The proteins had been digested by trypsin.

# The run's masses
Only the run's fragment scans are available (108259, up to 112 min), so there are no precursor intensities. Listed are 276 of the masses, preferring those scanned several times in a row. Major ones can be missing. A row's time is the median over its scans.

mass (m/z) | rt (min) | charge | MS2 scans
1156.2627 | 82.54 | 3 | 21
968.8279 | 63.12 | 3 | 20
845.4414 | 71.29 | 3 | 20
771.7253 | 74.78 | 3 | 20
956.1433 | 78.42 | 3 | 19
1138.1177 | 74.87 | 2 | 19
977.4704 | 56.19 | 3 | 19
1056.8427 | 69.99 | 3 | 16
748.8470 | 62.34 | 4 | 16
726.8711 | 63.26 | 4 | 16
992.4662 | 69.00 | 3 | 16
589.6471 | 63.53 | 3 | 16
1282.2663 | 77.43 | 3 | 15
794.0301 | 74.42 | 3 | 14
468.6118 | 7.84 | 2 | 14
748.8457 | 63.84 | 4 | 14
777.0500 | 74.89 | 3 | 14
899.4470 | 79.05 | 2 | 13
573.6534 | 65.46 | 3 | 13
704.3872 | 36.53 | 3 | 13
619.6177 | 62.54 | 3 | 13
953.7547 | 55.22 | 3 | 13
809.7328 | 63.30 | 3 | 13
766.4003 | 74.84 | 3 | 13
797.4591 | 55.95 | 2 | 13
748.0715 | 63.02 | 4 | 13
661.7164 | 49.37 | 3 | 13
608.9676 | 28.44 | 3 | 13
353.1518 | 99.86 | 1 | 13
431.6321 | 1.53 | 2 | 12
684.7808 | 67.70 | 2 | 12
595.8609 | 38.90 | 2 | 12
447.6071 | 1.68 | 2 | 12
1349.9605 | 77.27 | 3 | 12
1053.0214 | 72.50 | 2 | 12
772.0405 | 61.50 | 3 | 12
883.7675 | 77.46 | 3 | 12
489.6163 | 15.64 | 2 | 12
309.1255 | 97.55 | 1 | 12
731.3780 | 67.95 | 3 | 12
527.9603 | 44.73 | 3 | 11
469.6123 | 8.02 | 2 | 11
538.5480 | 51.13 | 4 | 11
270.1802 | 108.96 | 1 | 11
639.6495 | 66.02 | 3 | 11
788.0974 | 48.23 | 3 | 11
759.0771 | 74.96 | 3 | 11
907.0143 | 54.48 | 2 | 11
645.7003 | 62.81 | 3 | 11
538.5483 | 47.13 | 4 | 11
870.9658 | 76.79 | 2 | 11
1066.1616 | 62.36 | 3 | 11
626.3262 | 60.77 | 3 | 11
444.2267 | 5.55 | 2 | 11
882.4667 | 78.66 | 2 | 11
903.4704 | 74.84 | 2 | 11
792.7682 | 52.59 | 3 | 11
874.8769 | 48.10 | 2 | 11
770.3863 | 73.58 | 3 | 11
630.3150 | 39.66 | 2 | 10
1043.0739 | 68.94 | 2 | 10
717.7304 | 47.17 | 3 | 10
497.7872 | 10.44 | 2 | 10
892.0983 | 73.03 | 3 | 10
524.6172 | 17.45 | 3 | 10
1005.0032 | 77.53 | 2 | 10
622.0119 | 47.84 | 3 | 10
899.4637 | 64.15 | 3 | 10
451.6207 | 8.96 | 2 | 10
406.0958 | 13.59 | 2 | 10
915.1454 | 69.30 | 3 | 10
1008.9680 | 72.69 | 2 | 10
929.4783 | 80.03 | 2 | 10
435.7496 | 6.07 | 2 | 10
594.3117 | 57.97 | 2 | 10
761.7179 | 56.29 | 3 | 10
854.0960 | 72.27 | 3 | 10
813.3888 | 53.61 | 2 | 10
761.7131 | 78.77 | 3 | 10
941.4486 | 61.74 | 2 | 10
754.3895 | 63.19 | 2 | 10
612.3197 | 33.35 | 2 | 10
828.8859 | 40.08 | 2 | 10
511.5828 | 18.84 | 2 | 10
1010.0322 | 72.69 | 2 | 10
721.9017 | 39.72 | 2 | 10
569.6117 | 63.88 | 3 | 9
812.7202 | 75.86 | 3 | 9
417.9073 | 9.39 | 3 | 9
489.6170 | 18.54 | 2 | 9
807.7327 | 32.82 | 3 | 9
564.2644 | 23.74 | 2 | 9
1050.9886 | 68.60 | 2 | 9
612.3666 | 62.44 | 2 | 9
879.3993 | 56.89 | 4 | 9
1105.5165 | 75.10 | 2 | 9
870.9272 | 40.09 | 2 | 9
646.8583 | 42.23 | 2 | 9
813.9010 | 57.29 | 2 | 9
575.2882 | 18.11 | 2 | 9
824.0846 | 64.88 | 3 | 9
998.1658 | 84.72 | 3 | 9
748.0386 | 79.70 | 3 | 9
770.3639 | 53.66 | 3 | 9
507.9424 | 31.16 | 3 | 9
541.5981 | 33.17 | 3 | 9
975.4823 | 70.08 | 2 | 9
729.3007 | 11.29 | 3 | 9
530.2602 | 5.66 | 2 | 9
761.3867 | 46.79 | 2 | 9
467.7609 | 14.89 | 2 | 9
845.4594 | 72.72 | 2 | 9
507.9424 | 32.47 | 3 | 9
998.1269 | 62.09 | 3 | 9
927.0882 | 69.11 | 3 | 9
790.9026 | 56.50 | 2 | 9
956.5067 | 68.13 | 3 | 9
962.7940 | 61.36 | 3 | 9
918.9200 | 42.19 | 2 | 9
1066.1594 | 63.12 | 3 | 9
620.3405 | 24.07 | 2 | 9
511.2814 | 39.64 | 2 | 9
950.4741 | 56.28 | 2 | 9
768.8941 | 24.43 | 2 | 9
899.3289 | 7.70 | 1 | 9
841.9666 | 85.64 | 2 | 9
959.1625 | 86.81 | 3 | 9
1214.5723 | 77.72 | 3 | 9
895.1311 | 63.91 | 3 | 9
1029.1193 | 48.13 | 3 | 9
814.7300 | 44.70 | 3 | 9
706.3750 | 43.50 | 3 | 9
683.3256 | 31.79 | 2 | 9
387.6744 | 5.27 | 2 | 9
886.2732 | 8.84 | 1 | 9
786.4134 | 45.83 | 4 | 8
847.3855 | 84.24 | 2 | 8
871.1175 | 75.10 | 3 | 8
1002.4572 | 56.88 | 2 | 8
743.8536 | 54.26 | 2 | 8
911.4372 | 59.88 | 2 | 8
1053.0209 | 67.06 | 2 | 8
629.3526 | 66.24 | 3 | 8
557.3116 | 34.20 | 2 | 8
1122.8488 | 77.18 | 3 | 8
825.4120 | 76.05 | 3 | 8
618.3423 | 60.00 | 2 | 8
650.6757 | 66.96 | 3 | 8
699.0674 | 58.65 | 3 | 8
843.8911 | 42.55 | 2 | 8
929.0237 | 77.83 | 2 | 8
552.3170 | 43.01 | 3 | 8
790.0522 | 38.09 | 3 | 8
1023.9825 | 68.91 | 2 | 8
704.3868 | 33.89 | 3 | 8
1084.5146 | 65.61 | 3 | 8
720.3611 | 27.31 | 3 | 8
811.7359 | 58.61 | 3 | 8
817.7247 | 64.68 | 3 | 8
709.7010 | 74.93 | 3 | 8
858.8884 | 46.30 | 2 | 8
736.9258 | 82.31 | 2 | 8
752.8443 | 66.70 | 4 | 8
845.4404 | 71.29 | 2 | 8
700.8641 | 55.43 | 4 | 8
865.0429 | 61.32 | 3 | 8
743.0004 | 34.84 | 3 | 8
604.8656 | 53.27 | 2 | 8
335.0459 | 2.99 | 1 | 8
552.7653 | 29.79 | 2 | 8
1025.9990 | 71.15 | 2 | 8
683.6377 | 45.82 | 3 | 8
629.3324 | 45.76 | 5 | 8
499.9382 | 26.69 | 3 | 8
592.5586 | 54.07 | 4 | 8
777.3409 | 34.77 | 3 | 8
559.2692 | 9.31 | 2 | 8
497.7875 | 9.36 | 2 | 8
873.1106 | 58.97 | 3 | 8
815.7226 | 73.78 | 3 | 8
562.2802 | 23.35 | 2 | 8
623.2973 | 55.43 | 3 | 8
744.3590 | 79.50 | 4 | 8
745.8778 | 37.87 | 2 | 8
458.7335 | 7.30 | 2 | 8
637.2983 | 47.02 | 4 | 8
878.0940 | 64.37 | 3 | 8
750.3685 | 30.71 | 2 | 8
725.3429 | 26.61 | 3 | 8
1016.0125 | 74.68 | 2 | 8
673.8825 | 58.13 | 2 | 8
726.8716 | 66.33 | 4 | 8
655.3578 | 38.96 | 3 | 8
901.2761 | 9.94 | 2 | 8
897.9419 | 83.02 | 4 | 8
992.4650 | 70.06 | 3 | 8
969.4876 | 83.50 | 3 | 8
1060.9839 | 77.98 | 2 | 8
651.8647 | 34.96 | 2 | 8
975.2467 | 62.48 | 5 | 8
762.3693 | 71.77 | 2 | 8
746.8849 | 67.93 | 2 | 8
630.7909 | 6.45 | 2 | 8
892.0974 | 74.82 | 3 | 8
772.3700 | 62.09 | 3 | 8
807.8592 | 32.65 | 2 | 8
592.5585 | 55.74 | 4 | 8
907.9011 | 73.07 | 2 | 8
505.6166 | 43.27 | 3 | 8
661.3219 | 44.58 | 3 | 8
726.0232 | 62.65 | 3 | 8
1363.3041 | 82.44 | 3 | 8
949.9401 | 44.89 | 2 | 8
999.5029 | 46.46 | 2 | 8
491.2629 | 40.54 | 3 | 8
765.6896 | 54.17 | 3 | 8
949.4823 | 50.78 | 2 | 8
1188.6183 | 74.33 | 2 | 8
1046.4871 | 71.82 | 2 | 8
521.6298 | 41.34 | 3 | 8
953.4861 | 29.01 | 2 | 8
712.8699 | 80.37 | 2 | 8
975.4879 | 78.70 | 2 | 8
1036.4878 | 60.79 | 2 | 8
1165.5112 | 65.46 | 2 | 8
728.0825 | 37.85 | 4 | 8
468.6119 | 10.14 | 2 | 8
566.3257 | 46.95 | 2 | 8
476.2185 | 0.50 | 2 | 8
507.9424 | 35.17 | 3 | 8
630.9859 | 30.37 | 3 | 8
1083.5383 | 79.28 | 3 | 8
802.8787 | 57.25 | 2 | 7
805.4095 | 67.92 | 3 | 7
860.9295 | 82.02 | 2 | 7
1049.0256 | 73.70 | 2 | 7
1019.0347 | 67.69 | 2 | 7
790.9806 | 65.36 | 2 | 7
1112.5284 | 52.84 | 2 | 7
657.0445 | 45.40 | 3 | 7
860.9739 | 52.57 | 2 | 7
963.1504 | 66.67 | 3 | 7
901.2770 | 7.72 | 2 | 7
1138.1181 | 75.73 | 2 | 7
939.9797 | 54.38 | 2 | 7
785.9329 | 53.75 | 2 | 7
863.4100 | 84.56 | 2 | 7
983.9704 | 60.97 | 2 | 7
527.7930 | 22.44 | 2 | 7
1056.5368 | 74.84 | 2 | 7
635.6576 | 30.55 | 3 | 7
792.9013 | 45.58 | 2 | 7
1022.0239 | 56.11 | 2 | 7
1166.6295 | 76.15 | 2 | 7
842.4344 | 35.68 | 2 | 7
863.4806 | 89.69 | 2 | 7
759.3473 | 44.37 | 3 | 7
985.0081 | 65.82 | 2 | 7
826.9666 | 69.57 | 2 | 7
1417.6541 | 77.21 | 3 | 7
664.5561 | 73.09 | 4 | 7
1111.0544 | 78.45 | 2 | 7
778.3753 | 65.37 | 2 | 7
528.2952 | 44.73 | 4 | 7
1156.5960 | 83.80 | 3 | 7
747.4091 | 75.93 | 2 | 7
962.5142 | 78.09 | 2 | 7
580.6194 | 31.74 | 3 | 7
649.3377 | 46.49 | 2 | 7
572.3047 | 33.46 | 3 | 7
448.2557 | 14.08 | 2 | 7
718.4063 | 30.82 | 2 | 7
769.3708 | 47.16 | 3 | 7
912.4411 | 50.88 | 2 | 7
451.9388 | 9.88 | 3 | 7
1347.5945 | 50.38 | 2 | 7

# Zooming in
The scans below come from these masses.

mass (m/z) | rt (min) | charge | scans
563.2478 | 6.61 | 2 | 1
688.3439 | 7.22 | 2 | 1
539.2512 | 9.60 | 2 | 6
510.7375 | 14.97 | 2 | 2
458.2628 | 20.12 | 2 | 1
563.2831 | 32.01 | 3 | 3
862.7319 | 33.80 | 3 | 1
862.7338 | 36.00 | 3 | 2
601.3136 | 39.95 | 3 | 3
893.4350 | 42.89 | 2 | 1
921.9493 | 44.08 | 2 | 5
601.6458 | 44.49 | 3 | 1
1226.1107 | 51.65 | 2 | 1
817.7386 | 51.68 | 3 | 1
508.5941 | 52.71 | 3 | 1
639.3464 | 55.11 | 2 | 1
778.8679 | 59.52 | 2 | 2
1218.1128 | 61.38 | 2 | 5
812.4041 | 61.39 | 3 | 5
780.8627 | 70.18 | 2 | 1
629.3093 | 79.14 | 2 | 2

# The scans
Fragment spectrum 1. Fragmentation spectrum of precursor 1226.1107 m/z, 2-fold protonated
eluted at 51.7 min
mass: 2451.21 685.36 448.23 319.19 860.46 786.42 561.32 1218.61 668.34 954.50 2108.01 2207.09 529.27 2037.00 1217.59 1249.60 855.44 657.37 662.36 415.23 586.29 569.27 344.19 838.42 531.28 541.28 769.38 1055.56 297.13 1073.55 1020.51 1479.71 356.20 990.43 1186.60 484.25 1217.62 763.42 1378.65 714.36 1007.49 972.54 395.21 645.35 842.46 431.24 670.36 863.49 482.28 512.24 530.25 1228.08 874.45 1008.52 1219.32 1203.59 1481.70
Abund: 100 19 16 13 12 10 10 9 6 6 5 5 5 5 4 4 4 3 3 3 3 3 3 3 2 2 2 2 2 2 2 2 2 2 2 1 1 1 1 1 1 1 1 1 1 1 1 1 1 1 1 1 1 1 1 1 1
Interpretation: MLVANGVTSVTEGANM[Oxidation]PTTLEATK (near certain)
Peak assignments:
m/z 319.19: y3
m/z 344.19: b3
m/z 415.23: b4
m/z 448.23: y4
m/z 512.24: b5-NH3
m/z 529.27: b5
m/z 561.32: y5
m/z 569.27: b6-NH3
m/z 586.29: b6
m/z 645.35: y6-NH3
m/z 657.37: a7
m/z 662.36: y6
m/z 668.34: b7-NH3
m/z 685.36: b7
m/z 763.42: y7
m/z 769.38: b8-NH3
m/z 786.42: b8
m/z 842.46: y8-H2O
m/z 855.44: b9-H2O
m/z 860.46: y8
m/z 954.50: b10-H2O
m/z 1007.49: y9
m/z 1055.56: b11-H2O
m/z 1073.55: b11
m/z 1217.59: precursor-NH3^2
m/z 1249.60: y12
m/z 1378.65: y13
m/z 1479.71: y14
m/z 2037.00: y20
m/z 2108.01: y21
m/z 2207.09: y22

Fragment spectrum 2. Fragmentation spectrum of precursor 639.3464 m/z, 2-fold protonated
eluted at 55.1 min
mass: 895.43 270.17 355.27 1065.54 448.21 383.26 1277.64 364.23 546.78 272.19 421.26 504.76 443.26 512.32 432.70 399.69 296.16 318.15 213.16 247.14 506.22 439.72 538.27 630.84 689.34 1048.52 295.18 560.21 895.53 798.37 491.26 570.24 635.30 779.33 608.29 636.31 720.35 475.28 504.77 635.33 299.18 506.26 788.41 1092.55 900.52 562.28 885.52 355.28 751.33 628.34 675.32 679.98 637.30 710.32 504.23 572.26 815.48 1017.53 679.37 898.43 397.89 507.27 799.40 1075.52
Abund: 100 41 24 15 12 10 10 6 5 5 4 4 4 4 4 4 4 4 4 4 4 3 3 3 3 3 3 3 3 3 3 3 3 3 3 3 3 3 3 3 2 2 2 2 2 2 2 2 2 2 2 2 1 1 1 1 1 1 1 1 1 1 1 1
Interpretation: VIGIPYEMTVR (likely)
Peak assignments:
m/z 213.16: b2
m/z 270.17: b3
m/z 355.27: a4
m/z 383.26: b4
m/z 399.69: y6^2
m/z 439.72: y7-NH3^2
m/z 448.21: y7^2
m/z 504.76: y8^2
m/z 506.26: y4
m/z 630.84: precursor-NH3^2
m/z 635.33: y5
m/z 798.37: y6
m/z 895.43: y7
m/z 1048.52: y9-NH3
m/z 1065.54: y9

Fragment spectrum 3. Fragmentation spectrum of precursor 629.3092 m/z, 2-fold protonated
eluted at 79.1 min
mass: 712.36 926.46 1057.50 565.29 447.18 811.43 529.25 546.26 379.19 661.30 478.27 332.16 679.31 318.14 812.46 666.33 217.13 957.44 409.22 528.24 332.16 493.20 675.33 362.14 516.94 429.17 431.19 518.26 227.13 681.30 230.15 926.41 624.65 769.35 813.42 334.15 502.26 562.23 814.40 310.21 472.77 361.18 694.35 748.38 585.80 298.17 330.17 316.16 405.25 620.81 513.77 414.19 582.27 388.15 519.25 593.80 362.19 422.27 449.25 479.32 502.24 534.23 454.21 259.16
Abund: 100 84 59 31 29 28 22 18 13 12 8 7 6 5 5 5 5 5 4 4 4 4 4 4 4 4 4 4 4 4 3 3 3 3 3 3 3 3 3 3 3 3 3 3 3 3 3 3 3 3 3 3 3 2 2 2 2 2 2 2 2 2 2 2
Interpretation: SLMDVFSVMTK (near certain)
Peak assignments:
m/z 230.15: y2-H2O
m/z 318.14: internal SVM
m/z 332.16: b3
m/z 361.18: y3-H2O
m/z 379.19: y3
m/z 429.17: b4-H2O
m/z 447.18: b4
m/z 478.27: y4
m/z 518.26: a5
m/z 528.24: b5-H2O
m/z 529.25: y9^2
m/z 546.26: b5
m/z 565.29: y5
m/z 585.80: y10^2
m/z 620.81: precursor-NH3^2
m/z 675.33: b6-H2O
m/z 694.35: y6-H2O
m/z 712.36: y6
m/z 811.43: y7
m/z 926.46: y8
m/z 1057.50: y9

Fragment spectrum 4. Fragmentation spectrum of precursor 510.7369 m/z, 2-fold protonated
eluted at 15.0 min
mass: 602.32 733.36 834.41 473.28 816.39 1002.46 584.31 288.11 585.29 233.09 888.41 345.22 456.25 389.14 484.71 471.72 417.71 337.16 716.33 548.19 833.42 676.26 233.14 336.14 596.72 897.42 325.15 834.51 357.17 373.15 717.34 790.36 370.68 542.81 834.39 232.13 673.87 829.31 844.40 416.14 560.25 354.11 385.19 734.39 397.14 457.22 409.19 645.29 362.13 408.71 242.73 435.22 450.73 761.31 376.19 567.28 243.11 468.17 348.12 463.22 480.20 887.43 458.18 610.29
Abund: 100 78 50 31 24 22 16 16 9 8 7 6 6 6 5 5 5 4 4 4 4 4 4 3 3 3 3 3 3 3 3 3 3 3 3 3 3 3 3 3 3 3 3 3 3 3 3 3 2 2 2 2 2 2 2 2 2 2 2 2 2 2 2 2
Interpretation: DATMEQLGR (near certain)
Peak assignments:
m/z 233.09: internal TM
m/z 288.11: b3
m/z 345.22: y3
m/z 362.13: internal TME
m/z 409.19: y7-NH3^2
m/z 417.71: y7^2
m/z 456.25: y4-NH3
m/z 473.28: y4
m/z 548.19: b5
m/z 584.31: y5-H2O
m/z 585.29: y5-NH3
m/z 602.32: y5
m/z 676.26: b6
m/z 716.33: y6-NH3
m/z 733.36: y6
m/z 816.39: y7-H2O
m/z 829.31: b8-NH3
m/z 834.41: y7
m/z 887.43: y8-H2O
m/z 888.41: y8-NH3

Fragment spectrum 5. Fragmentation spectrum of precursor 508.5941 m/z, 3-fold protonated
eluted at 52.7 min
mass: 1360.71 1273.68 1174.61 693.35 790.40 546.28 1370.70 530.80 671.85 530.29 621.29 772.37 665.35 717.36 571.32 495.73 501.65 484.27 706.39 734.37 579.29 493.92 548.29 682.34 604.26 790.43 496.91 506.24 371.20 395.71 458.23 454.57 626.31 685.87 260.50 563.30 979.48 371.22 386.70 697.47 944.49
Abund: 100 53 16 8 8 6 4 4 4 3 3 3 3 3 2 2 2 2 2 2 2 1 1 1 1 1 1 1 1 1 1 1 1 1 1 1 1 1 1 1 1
Interpretation: YSVDRLPFELER (near certain)
Peak assignments:
m/z 371.20: internal VDR
m/z 386.70: y6-H2O^2
m/z 395.71: y6^2
m/z 458.23: internal SVDR
m/z 530.29: y8^2
m/z 530.80: y8^2 13C
m/z 546.28: y4
m/z 579.29: y9-NH3^2
m/z 604.26: b5-NH3
m/z 621.29: b5
m/z 671.85: y11-H2O^2
m/z 693.35: y5
m/z 717.36: b6-NH3
m/z 734.37: b6
m/z 790.40: y6
m/z 1174.61: y9
m/z 1273.68: y10
m/z 1360.71: y11

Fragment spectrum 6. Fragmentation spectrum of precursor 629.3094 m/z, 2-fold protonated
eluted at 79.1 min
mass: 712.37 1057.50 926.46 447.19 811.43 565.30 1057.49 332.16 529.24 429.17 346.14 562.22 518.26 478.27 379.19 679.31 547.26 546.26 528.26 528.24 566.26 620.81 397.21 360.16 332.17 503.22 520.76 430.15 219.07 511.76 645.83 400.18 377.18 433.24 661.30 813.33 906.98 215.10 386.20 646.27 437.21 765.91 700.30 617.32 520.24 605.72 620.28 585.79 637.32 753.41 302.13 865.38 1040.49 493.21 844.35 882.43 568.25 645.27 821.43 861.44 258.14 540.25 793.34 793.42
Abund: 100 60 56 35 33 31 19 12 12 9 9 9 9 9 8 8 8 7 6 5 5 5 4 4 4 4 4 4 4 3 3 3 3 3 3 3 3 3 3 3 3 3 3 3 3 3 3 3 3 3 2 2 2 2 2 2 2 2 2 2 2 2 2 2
The same precursor as scan 3 and at about the same time. Recurring here: that scan's y3, y4, y5, y6, y7, y8, y9 and y10^2.
Interpretation: SLMDVFSVMTK (near certain)
Peak assignments:
m/z 332.16: b3
m/z 346.14: internal MDV
m/z 360.16: internal LMD
m/z 379.19: y3
m/z 447.19: b4
m/z 478.27: y4
m/z 493.21: internal MDVF
m/z 518.26: a5
m/z 520.24: y9-H2O^2
m/z 528.24: b5-H2O
m/z 546.26: b5
m/z 565.30: y5
m/z 585.79: y10^2
m/z 620.81: precursor-NH3^2
m/z 712.37: y6
m/z 793.42: y7-H2O
m/z 811.43: y7
m/z 926.46: y8
m/z 1057.50: y9

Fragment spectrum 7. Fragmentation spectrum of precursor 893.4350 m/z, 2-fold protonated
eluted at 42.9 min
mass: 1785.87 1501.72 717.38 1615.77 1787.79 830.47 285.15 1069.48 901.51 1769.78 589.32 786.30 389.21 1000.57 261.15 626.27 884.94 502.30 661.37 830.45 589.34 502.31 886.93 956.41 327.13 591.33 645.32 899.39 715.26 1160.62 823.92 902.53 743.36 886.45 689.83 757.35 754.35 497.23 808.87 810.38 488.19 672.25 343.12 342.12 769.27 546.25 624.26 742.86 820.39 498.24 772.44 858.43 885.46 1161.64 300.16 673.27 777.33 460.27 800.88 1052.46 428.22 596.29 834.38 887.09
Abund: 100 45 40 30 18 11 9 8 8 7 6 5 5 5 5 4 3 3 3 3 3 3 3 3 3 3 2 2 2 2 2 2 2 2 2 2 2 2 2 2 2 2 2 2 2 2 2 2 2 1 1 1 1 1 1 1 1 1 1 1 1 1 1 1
Interpretation: NLNPDECVALGASIQGGK (very likely)
Peak assignments:
m/z 261.15: y3
m/z 327.13: internal NPD
m/z 389.21: y4
m/z 502.30: y5
m/z 589.34: y6
m/z 717.38: y8
m/z 769.27: b7-NH3
m/z 786.30: b7
m/z 830.47: y9
m/z 884.94: precursor-NH3^2
m/z 901.51: y10
m/z 956.41: b9
m/z 1000.57: y11
m/z 1052.46: b10-NH3
m/z 1069.48: b10
m/z 1785.87: precursor

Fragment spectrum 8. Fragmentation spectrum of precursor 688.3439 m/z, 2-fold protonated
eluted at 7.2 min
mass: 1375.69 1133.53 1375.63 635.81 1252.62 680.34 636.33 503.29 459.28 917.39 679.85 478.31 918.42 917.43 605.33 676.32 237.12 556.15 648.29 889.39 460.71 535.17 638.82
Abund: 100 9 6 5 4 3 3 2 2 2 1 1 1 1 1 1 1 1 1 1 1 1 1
Interpretation: unassigned

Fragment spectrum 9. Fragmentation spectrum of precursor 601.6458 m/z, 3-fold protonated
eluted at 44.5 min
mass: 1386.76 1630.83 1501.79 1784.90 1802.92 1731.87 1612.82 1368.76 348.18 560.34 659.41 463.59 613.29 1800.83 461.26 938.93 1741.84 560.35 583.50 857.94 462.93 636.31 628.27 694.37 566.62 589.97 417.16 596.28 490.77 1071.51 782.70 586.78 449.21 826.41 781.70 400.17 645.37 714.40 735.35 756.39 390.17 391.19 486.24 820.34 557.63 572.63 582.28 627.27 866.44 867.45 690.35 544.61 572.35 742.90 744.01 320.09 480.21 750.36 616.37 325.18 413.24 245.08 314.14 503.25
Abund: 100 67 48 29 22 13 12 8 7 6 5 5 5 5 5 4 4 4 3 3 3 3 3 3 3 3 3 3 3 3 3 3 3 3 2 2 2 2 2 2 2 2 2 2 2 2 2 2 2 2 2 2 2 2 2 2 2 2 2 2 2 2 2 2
Interpretation: ATEN[Deamidated]PERPFTVVLGGSK (very likely)
Peak assignments:
m/z 245.08: internal EN[Deamidated]
m/z 417.16: b4
m/z 461.26: y5
m/z 560.34: y6
m/z 613.29: b11-H2O^2
m/z 659.41: y7
m/z 857.94: y16-NH3^2
m/z 866.44: y16^2
m/z 1368.76: y13-H2O
m/z 1386.76: y13
m/z 1501.79: y14
m/z 1612.82: y15-H2O
m/z 1630.83: y15
m/z 1731.87: y16
m/z 1802.92: precursor

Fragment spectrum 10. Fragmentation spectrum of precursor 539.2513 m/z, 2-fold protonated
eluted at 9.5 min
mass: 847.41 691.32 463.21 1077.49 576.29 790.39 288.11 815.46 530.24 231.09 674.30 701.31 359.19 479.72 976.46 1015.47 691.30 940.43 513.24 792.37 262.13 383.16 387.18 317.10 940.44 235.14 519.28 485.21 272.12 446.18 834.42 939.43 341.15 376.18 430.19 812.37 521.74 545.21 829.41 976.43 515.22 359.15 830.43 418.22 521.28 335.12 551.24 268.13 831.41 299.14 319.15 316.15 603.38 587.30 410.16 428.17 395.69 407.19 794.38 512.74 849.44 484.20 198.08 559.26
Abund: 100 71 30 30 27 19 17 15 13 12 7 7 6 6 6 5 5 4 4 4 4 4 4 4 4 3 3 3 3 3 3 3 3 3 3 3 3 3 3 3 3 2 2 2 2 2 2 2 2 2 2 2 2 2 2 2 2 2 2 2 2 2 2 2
Interpretation: TEGVDLSNDK (near certain)
Peak assignments:
m/z 231.09: b2
m/z 262.13: y2
m/z 272.12: internal GVD
m/z 288.11: b3
m/z 316.15: internal DLS
m/z 359.15: y3-NH3
m/z 359.19: a4
m/z 376.18: y3
m/z 387.18: b4
m/z 395.69: y7^2
m/z 446.18: y4-NH3
m/z 463.21: y4
m/z 479.72: y9-H2O^2
m/z 484.20: b5-H2O
m/z 530.24: precursor-H2O^2
m/z 559.26: y5-NH3
m/z 576.29: y5
m/z 674.30: y6-NH3
m/z 691.32: y6
m/z 790.39: y7
m/z 829.41: y8-H2O
m/z 847.41: y8
m/z 976.46: y9
m/z 1077.49: precursor

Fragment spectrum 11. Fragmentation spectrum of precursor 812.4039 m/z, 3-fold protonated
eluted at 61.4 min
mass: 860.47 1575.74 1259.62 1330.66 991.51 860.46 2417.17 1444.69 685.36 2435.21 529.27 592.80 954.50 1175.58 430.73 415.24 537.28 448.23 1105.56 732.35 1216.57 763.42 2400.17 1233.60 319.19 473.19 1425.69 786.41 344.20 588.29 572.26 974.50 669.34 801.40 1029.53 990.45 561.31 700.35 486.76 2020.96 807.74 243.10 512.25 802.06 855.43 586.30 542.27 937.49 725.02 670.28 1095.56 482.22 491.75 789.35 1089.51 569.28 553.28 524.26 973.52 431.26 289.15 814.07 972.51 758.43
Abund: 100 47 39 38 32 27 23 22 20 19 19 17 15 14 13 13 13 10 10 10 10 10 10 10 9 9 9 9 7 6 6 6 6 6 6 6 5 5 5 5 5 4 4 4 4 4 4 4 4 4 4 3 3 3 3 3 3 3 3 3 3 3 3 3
Against scan 1, the neutral mass is about 16.02 Da lighter. Recurring here: that scan's b6, b7, b8, y3, y4, y5, y7 and y8. Moved by the same mass: that scan's y12 to 1233.60, y20 to 2020.96.
Interpretation: MLVANGVTSVTEGANMPTTLEATK (near certain)
Peak assignments:
m/z 319.19: y3
m/z 344.20: b3
m/z 415.24: b4
m/z 430.73: y8^2
m/z 448.23: y4
m/z 512.25: b5-NH3
m/z 529.27: b5
m/z 553.28: y10^2
m/z 561.31: y5
m/z 569.28: b6-NH3
m/z 586.30: b6
m/z 685.36: b7
m/z 732.35: y14^2
m/z 763.42: y7
m/z 786.41: b8
m/z 855.43: b9-H2O
m/z 860.47: y8
m/z 954.50: b10-H2O
m/z 972.51: b10
m/z 973.52: y9-H2O
m/z 974.50: y9-NH3
m/z 991.51: y9
m/z 1105.56: y10
m/z 1216.57: y12-NH3
m/z 1233.60: y12
m/z 1259.62: b13
m/z 1330.66: b14
m/z 1444.69: b15
m/z 1575.74: b16
m/z 2020.96: y20

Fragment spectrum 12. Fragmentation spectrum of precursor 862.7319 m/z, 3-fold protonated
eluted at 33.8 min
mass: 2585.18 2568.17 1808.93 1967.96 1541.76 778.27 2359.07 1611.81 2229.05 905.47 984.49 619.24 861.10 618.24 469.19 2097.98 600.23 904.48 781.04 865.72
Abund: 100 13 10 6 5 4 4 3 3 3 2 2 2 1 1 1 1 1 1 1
Interpretation: EVEEMC[Carbamidomethyl]PVAQGVHHGAAPIPEEAK picked at isotope +1 (toss-up)
Peak assignments:
m/z 469.19: b4-H2O
m/z 600.23: b5-H2O
m/z 618.24: b5
m/z 619.24: b5 13C
m/z 778.27: b6
m/z 904.48: y18^2
m/z 984.49: y19^2
m/z 1611.81: y16
m/z 1967.96: y19
m/z 2585.18: precursor

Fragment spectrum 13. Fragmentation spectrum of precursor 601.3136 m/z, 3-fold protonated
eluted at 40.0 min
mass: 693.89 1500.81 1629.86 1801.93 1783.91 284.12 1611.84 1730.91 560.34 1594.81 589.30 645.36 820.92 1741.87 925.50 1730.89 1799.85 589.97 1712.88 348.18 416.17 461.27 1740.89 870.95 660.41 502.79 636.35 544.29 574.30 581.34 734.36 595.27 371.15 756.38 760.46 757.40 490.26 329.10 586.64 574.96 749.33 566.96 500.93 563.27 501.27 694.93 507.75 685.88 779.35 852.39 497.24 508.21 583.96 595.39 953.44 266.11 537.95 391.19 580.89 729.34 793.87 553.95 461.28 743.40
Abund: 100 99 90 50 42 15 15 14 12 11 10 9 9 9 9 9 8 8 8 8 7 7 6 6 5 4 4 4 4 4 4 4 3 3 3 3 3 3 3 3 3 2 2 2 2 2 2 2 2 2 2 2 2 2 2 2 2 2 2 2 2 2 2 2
Relative to scan 9, the neutral mass is about 1.00 Da lighter. The peaks in common include that scan's y5 and y6. Shifted by that mass: scan 9's y14 to 1500.81, y15 to 1629.86, y16 to 1730.91.
Interpretation: ATENPERPFTVVLGGSK (near certain)
Peak assignments:
m/z 284.12: b3-H2O
m/z 348.18: y4
m/z 416.17: b4
m/z 461.27: y5
m/z 502.79: y10^2
m/z 560.34: y6
m/z 563.27: b10-H2O^2
m/z 636.35: y12-H2O^2
m/z 645.36: y12^2
m/z 693.89: y13^2
m/z 756.38: b14^2
m/z 760.46: y8
m/z 1500.81: y14
m/z 1611.84: y15-H2O
m/z 1629.86: y15
m/z 1712.88: y16-H2O
m/z 1730.91: y16
m/z 1801.93: precursor

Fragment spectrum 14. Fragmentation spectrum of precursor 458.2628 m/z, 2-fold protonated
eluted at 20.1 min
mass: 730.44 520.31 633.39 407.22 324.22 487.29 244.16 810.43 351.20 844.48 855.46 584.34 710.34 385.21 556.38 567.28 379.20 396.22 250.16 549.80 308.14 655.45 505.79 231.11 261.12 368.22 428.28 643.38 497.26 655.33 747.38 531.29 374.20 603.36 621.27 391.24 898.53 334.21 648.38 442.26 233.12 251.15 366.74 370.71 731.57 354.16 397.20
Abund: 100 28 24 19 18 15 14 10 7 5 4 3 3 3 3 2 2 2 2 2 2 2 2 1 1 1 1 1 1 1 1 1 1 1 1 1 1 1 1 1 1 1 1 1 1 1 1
Interpretation: ANPILYPK (near certain)
Peak assignments:
m/z 233.12: internal YP-CO
m/z 244.16: y2
m/z 261.12: internal YP
m/z 324.22: internal PIL
m/z 368.22: a4
m/z 379.20: b4-NH3
m/z 396.22: b4
m/z 407.22: y3
m/z 487.29: internal PILY
m/z 520.31: y4
m/z 584.34: internal PILYP
m/z 633.39: y5
m/z 655.33: b6-NH3
m/z 730.44: y6
m/z 844.48: y7

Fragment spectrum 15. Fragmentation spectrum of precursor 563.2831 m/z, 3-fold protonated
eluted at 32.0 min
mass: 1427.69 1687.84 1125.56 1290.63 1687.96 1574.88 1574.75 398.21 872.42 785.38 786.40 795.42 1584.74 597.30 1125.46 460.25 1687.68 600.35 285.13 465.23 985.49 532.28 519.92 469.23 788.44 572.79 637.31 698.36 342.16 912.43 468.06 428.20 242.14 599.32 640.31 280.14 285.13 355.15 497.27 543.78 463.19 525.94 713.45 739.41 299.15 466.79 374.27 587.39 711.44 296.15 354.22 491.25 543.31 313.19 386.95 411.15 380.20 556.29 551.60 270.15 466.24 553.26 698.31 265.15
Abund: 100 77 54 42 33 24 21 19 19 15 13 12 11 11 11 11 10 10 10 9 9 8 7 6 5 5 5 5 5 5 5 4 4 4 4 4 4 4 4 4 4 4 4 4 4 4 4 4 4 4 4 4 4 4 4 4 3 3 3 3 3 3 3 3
Interpretation: IFHFGTLSSTHEGVR (near certain)
Peak assignments:
m/z 299.15: y5^2
m/z 398.21: b3
m/z 428.20: y8-NH3^2
m/z 460.25: y4
m/z 543.78: y10^2
m/z 597.30: y5
m/z 637.31: y12-NH3^2
m/z 698.36: y6
m/z 785.38: y7
m/z 872.42: y8
m/z 985.49: y9
m/z 1125.56: y11-H2O
m/z 1290.63: y12
m/z 1427.69: y13
m/z 1574.75: y14
m/z 1687.84: precursor

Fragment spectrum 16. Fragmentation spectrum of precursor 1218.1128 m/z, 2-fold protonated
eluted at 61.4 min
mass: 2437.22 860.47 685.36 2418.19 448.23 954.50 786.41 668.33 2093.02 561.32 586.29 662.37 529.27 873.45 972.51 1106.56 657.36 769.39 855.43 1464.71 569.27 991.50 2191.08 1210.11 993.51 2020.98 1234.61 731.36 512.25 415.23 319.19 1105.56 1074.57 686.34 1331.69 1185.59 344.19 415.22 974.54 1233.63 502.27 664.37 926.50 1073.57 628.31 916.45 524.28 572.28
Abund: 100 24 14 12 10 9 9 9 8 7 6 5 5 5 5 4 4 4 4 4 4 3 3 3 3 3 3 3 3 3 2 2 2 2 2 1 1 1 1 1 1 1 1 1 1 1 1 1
Same neutral mass as scan 11, at another charge and at about the same time. Recurring here: scan 11's b10, y3, y4, y5, y8, y9, y10 and y20.
Interpretation: MLVANGVTSVTEGANMPTTLEATK (near certain)
Peak assignments:
m/z 319.19: y3
m/z 415.22: internal TLEA
m/z 415.23: b4
m/z 448.23: y4
m/z 512.25: b5-NH3
m/z 529.27: b5
m/z 561.32: y5
m/z 569.27: b6-NH3
m/z 586.29: b6
m/z 662.37: y6
m/z 668.33: b7-NH3
m/z 685.36: b7
m/z 769.39: b8-NH3
m/z 786.41: b8
m/z 855.43: b9-H2O
m/z 860.47: y8
m/z 873.45: b9
m/z 916.45: y18-H2O^2
m/z 954.50: b10-H2O
m/z 972.51: b10
m/z 991.50: y9
m/z 1073.57: b11
m/z 1105.56: y10
m/z 1185.59: b12-NH3
m/z 2020.98: y20
m/z 2191.08: y22

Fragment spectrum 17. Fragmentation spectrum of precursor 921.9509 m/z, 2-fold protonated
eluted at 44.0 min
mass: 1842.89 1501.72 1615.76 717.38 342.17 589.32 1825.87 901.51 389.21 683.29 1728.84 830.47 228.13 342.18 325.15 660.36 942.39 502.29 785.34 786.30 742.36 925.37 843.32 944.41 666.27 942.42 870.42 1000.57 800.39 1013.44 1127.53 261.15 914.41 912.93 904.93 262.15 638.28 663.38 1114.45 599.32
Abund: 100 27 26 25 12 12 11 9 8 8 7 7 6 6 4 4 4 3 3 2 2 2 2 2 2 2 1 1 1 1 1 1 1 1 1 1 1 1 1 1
Compared with scan 7, this peptide measures about 57.03 Da heavier. Recurring here: scan 7's y3, y4, y5, y6, y8, y9, y10 and y11. Shifted by that mass: scan 7's b7 to 843.32, b9 to 1013.44.
Interpretation: NLNPDEC[Carbamidomethyl]VALGASIQGGK (near certain)
Peak assignments:
m/z 228.13: b2
m/z 261.15: y3
m/z 325.15: b3-NH3
m/z 342.17: b3
m/z 389.21: y4
m/z 502.29: y5
m/z 589.32: y6
m/z 660.36: y7
m/z 666.27: b6-NH3
m/z 683.29: b6
m/z 717.38: y8
m/z 742.36: y15-H2O^2
m/z 830.47: y9
m/z 843.32: b7
m/z 901.51: y10
m/z 912.93: precursor-H2O^2
m/z 925.37: b8-NH3
m/z 942.39: b8
m/z 1000.57: y11
m/z 1013.44: b9
m/z 1501.72: y15
m/z 1615.76: y16
m/z 1728.84: y17
m/z 1842.89: precursor

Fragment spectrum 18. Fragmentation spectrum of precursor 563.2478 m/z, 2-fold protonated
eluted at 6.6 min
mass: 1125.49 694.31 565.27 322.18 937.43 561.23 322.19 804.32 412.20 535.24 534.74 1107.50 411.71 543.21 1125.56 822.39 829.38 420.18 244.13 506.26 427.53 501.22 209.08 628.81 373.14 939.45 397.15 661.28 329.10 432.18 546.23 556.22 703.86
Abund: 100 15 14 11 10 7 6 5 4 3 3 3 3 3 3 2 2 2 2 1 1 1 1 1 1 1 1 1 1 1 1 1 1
Interpretation: GMDKEGADFR (near certain)
Peak assignments:
m/z 322.19: y2
m/z 373.14: internal EGAD
m/z 411.71: y7^2
m/z 420.18: y3-NH3
m/z 432.18: b4
m/z 534.74: y9^2
m/z 535.24: y9^2 13C
m/z 543.21: b5-H2O
m/z 561.23: b5
m/z 565.27: y5
m/z 694.31: y6
m/z 804.32: b8
m/z 822.39: y7
m/z 937.43: y8
m/z 1125.49: precursor

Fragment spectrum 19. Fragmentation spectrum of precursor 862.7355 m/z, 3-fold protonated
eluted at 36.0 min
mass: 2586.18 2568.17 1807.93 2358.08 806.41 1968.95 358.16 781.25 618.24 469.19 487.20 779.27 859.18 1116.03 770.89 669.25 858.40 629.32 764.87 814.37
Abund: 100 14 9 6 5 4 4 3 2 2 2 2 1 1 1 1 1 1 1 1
Interpretation: EVEEMC[Carbamidomethyl]PVAQGVHHGAAPIPEEAK picked at isotope +1 (very likely)
Peak assignments:
m/z 358.16: b3
m/z 469.19: b4-H2O
m/z 487.20: b4
m/z 618.24: b5
m/z 770.89: y15^2
m/z 806.41: y16^2
m/z 1807.93: y18

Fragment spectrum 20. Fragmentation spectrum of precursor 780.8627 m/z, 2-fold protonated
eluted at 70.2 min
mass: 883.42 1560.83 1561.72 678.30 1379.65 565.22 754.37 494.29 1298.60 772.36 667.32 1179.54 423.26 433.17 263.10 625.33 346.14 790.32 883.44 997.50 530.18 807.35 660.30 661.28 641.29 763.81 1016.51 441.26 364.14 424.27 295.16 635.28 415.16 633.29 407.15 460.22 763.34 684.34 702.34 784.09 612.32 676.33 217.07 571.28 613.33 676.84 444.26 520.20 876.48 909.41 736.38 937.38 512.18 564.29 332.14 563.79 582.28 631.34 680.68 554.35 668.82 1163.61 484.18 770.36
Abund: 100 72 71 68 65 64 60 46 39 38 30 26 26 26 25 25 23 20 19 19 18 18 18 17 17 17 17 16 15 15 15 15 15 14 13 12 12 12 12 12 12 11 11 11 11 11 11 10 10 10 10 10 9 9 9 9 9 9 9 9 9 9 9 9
Interpretation: unassigned

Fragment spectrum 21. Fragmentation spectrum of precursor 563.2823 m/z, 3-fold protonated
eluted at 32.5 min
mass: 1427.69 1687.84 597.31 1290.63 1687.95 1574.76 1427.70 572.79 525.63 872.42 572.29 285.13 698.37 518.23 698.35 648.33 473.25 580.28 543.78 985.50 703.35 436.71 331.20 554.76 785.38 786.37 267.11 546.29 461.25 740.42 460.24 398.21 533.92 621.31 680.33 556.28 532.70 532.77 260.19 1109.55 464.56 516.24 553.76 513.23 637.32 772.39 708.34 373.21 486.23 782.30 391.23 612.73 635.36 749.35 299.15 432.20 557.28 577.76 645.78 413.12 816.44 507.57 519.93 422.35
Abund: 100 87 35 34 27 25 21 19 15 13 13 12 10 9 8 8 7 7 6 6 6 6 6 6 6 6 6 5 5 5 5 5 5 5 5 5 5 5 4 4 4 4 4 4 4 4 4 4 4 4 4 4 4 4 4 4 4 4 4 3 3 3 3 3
The same precursor as scan 15 and at about the same time. Shared peaks include that scan's y6, y7, y8, y9, y10^2, y12, y13 and y14.
Interpretation: IFHFGTLSSTHEGVR (near certain)
Peak assignments:
m/z 299.15: y5^2
m/z 331.20: y3
m/z 398.21: b3
m/z 432.20: internal FHF
m/z 436.71: y8^2
m/z 460.24: y4
m/z 543.78: y10^2
m/z 546.29: b10^2
m/z 557.28: precursor-H2O^3
m/z 572.29: y11^2
m/z 580.28: y5-NH3
m/z 597.31: y5
m/z 637.32: y12-NH3^2
m/z 680.33: y6-H2O
m/z 698.35: y6
m/z 703.35: b6
m/z 785.38: y7
m/z 786.37: y7 13C
m/z 816.44: b7
m/z 872.42: y8
m/z 985.50: y9
m/z 1290.63: y12
m/z 1427.70: y13
m/z 1574.76: y14
m/z 1687.84: precursor

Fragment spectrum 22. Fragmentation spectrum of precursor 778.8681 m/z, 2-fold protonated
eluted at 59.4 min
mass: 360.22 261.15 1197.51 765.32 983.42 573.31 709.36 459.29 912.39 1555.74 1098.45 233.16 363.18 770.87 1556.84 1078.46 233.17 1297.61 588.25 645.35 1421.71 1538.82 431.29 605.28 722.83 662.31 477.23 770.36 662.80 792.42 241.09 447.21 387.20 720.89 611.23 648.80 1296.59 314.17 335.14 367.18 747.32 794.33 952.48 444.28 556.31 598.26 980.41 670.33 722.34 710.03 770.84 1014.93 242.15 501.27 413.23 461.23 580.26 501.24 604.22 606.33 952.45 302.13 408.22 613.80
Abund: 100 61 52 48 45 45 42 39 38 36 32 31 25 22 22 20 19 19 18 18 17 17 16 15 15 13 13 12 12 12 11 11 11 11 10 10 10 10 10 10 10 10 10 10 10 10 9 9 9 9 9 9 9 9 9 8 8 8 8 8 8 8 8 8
Interpretation: LFVVDAFC[Carbamidomethyl]GANKDT (near certain)
Peak assignments:
m/z 233.17: a2
m/z 314.17: internal VVD
m/z 360.22: b3
m/z 363.18: y3
m/z 459.29: b4
m/z 477.23: y4
m/z 556.31: b5-H2O
m/z 588.25: y6-NH3
m/z 605.28: y6
m/z 645.35: b6
m/z 648.80: y12^2
m/z 722.34: y13^2
m/z 747.32: y7-H2O
m/z 765.32: y7
m/z 770.36: precursor-NH3^2
m/z 792.42: b7
m/z 912.39: y8
m/z 952.45: b8
m/z 983.42: y9
m/z 1098.45: y10
m/z 1197.51: y11
m/z 1296.59: y12

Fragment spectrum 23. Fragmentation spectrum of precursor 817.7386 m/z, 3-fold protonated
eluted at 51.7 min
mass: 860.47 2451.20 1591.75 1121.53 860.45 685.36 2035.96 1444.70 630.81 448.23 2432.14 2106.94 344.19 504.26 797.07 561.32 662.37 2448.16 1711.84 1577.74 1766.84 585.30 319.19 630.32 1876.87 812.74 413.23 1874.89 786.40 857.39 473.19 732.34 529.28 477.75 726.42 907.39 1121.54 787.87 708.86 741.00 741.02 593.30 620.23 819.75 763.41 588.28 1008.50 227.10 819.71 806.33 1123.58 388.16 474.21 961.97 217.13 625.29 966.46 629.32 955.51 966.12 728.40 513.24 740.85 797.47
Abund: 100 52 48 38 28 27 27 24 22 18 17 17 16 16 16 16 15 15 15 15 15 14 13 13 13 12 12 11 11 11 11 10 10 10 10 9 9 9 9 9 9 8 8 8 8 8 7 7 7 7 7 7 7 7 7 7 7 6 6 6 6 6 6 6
The same neutral mass as scan 1, at another charge and at about the same time. The peaks in common include that scan's b7, b8, y3, y4, y5, y6, y7 and y8.
Interpretation: MLVANGVTSVTEGANM[Oxidation]PTTLEATK (very likely)
Peak assignments:
m/z 217.13: a2
m/z 319.19: y3
m/z 344.19: b3
m/z 448.23: y4
m/z 504.26: y9^2
m/z 529.28: b5
m/z 561.32: y5
m/z 588.28: y11-NH3^2
m/z 625.29: y12^2
m/z 662.37: y6
m/z 685.36: b7
m/z 763.41: y7
m/z 786.40: b8
m/z 860.47: y8
m/z 961.97: y19^2
m/z 1121.54: y10
m/z 1444.70: b15
m/z 1591.75: b16
m/z 1766.84: y17
m/z 2451.20: precursor

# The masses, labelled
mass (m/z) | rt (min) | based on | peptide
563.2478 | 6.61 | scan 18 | GMDKEGADFR
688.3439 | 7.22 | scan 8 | no label
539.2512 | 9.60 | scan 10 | TEGVDLSNDK
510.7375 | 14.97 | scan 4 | DATMEQLGR
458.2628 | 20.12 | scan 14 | ANPILYPK
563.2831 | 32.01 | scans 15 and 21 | IFHFGTLSSTHEGVR
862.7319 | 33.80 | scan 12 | EVEEMC[Carbamidomethyl]PVAQGVHHGAAPIPEEAK picked at isotope +1 (uncertain)
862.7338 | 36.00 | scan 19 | EVEEMC[Carbamidomethyl]PVAQGVHHGAAPIPEEAK picked at isotope +1
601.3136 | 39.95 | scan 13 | ATENPERPFTVVLGGSK
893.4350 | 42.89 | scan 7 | NLNPDECVALGASIQGGK
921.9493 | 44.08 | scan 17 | NLNPDEC[Carbamidomethyl]VALGASIQGGK
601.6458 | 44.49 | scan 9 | ATEN[Deamidated]PERPFTVVLGGSK
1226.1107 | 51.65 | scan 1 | MLVANGVTSVTEGANM[Oxidation]PTTLEATK
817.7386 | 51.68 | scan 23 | MLVANGVTSVTEGANM[Oxidation]PTTLEATK
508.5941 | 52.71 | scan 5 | YSVDRLPFELER
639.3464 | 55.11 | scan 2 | VIGIPYEMTVR (uncertain)
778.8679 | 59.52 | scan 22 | LFVVDAFC[Carbamidomethyl]GANKDT
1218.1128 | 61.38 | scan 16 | MLVANGVTSVTEGANMPTTLEATK
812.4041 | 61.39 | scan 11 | MLVANGVTSVTEGANMPTTLEATK
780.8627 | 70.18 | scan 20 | no label
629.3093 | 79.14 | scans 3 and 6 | SLMDVFSVMTK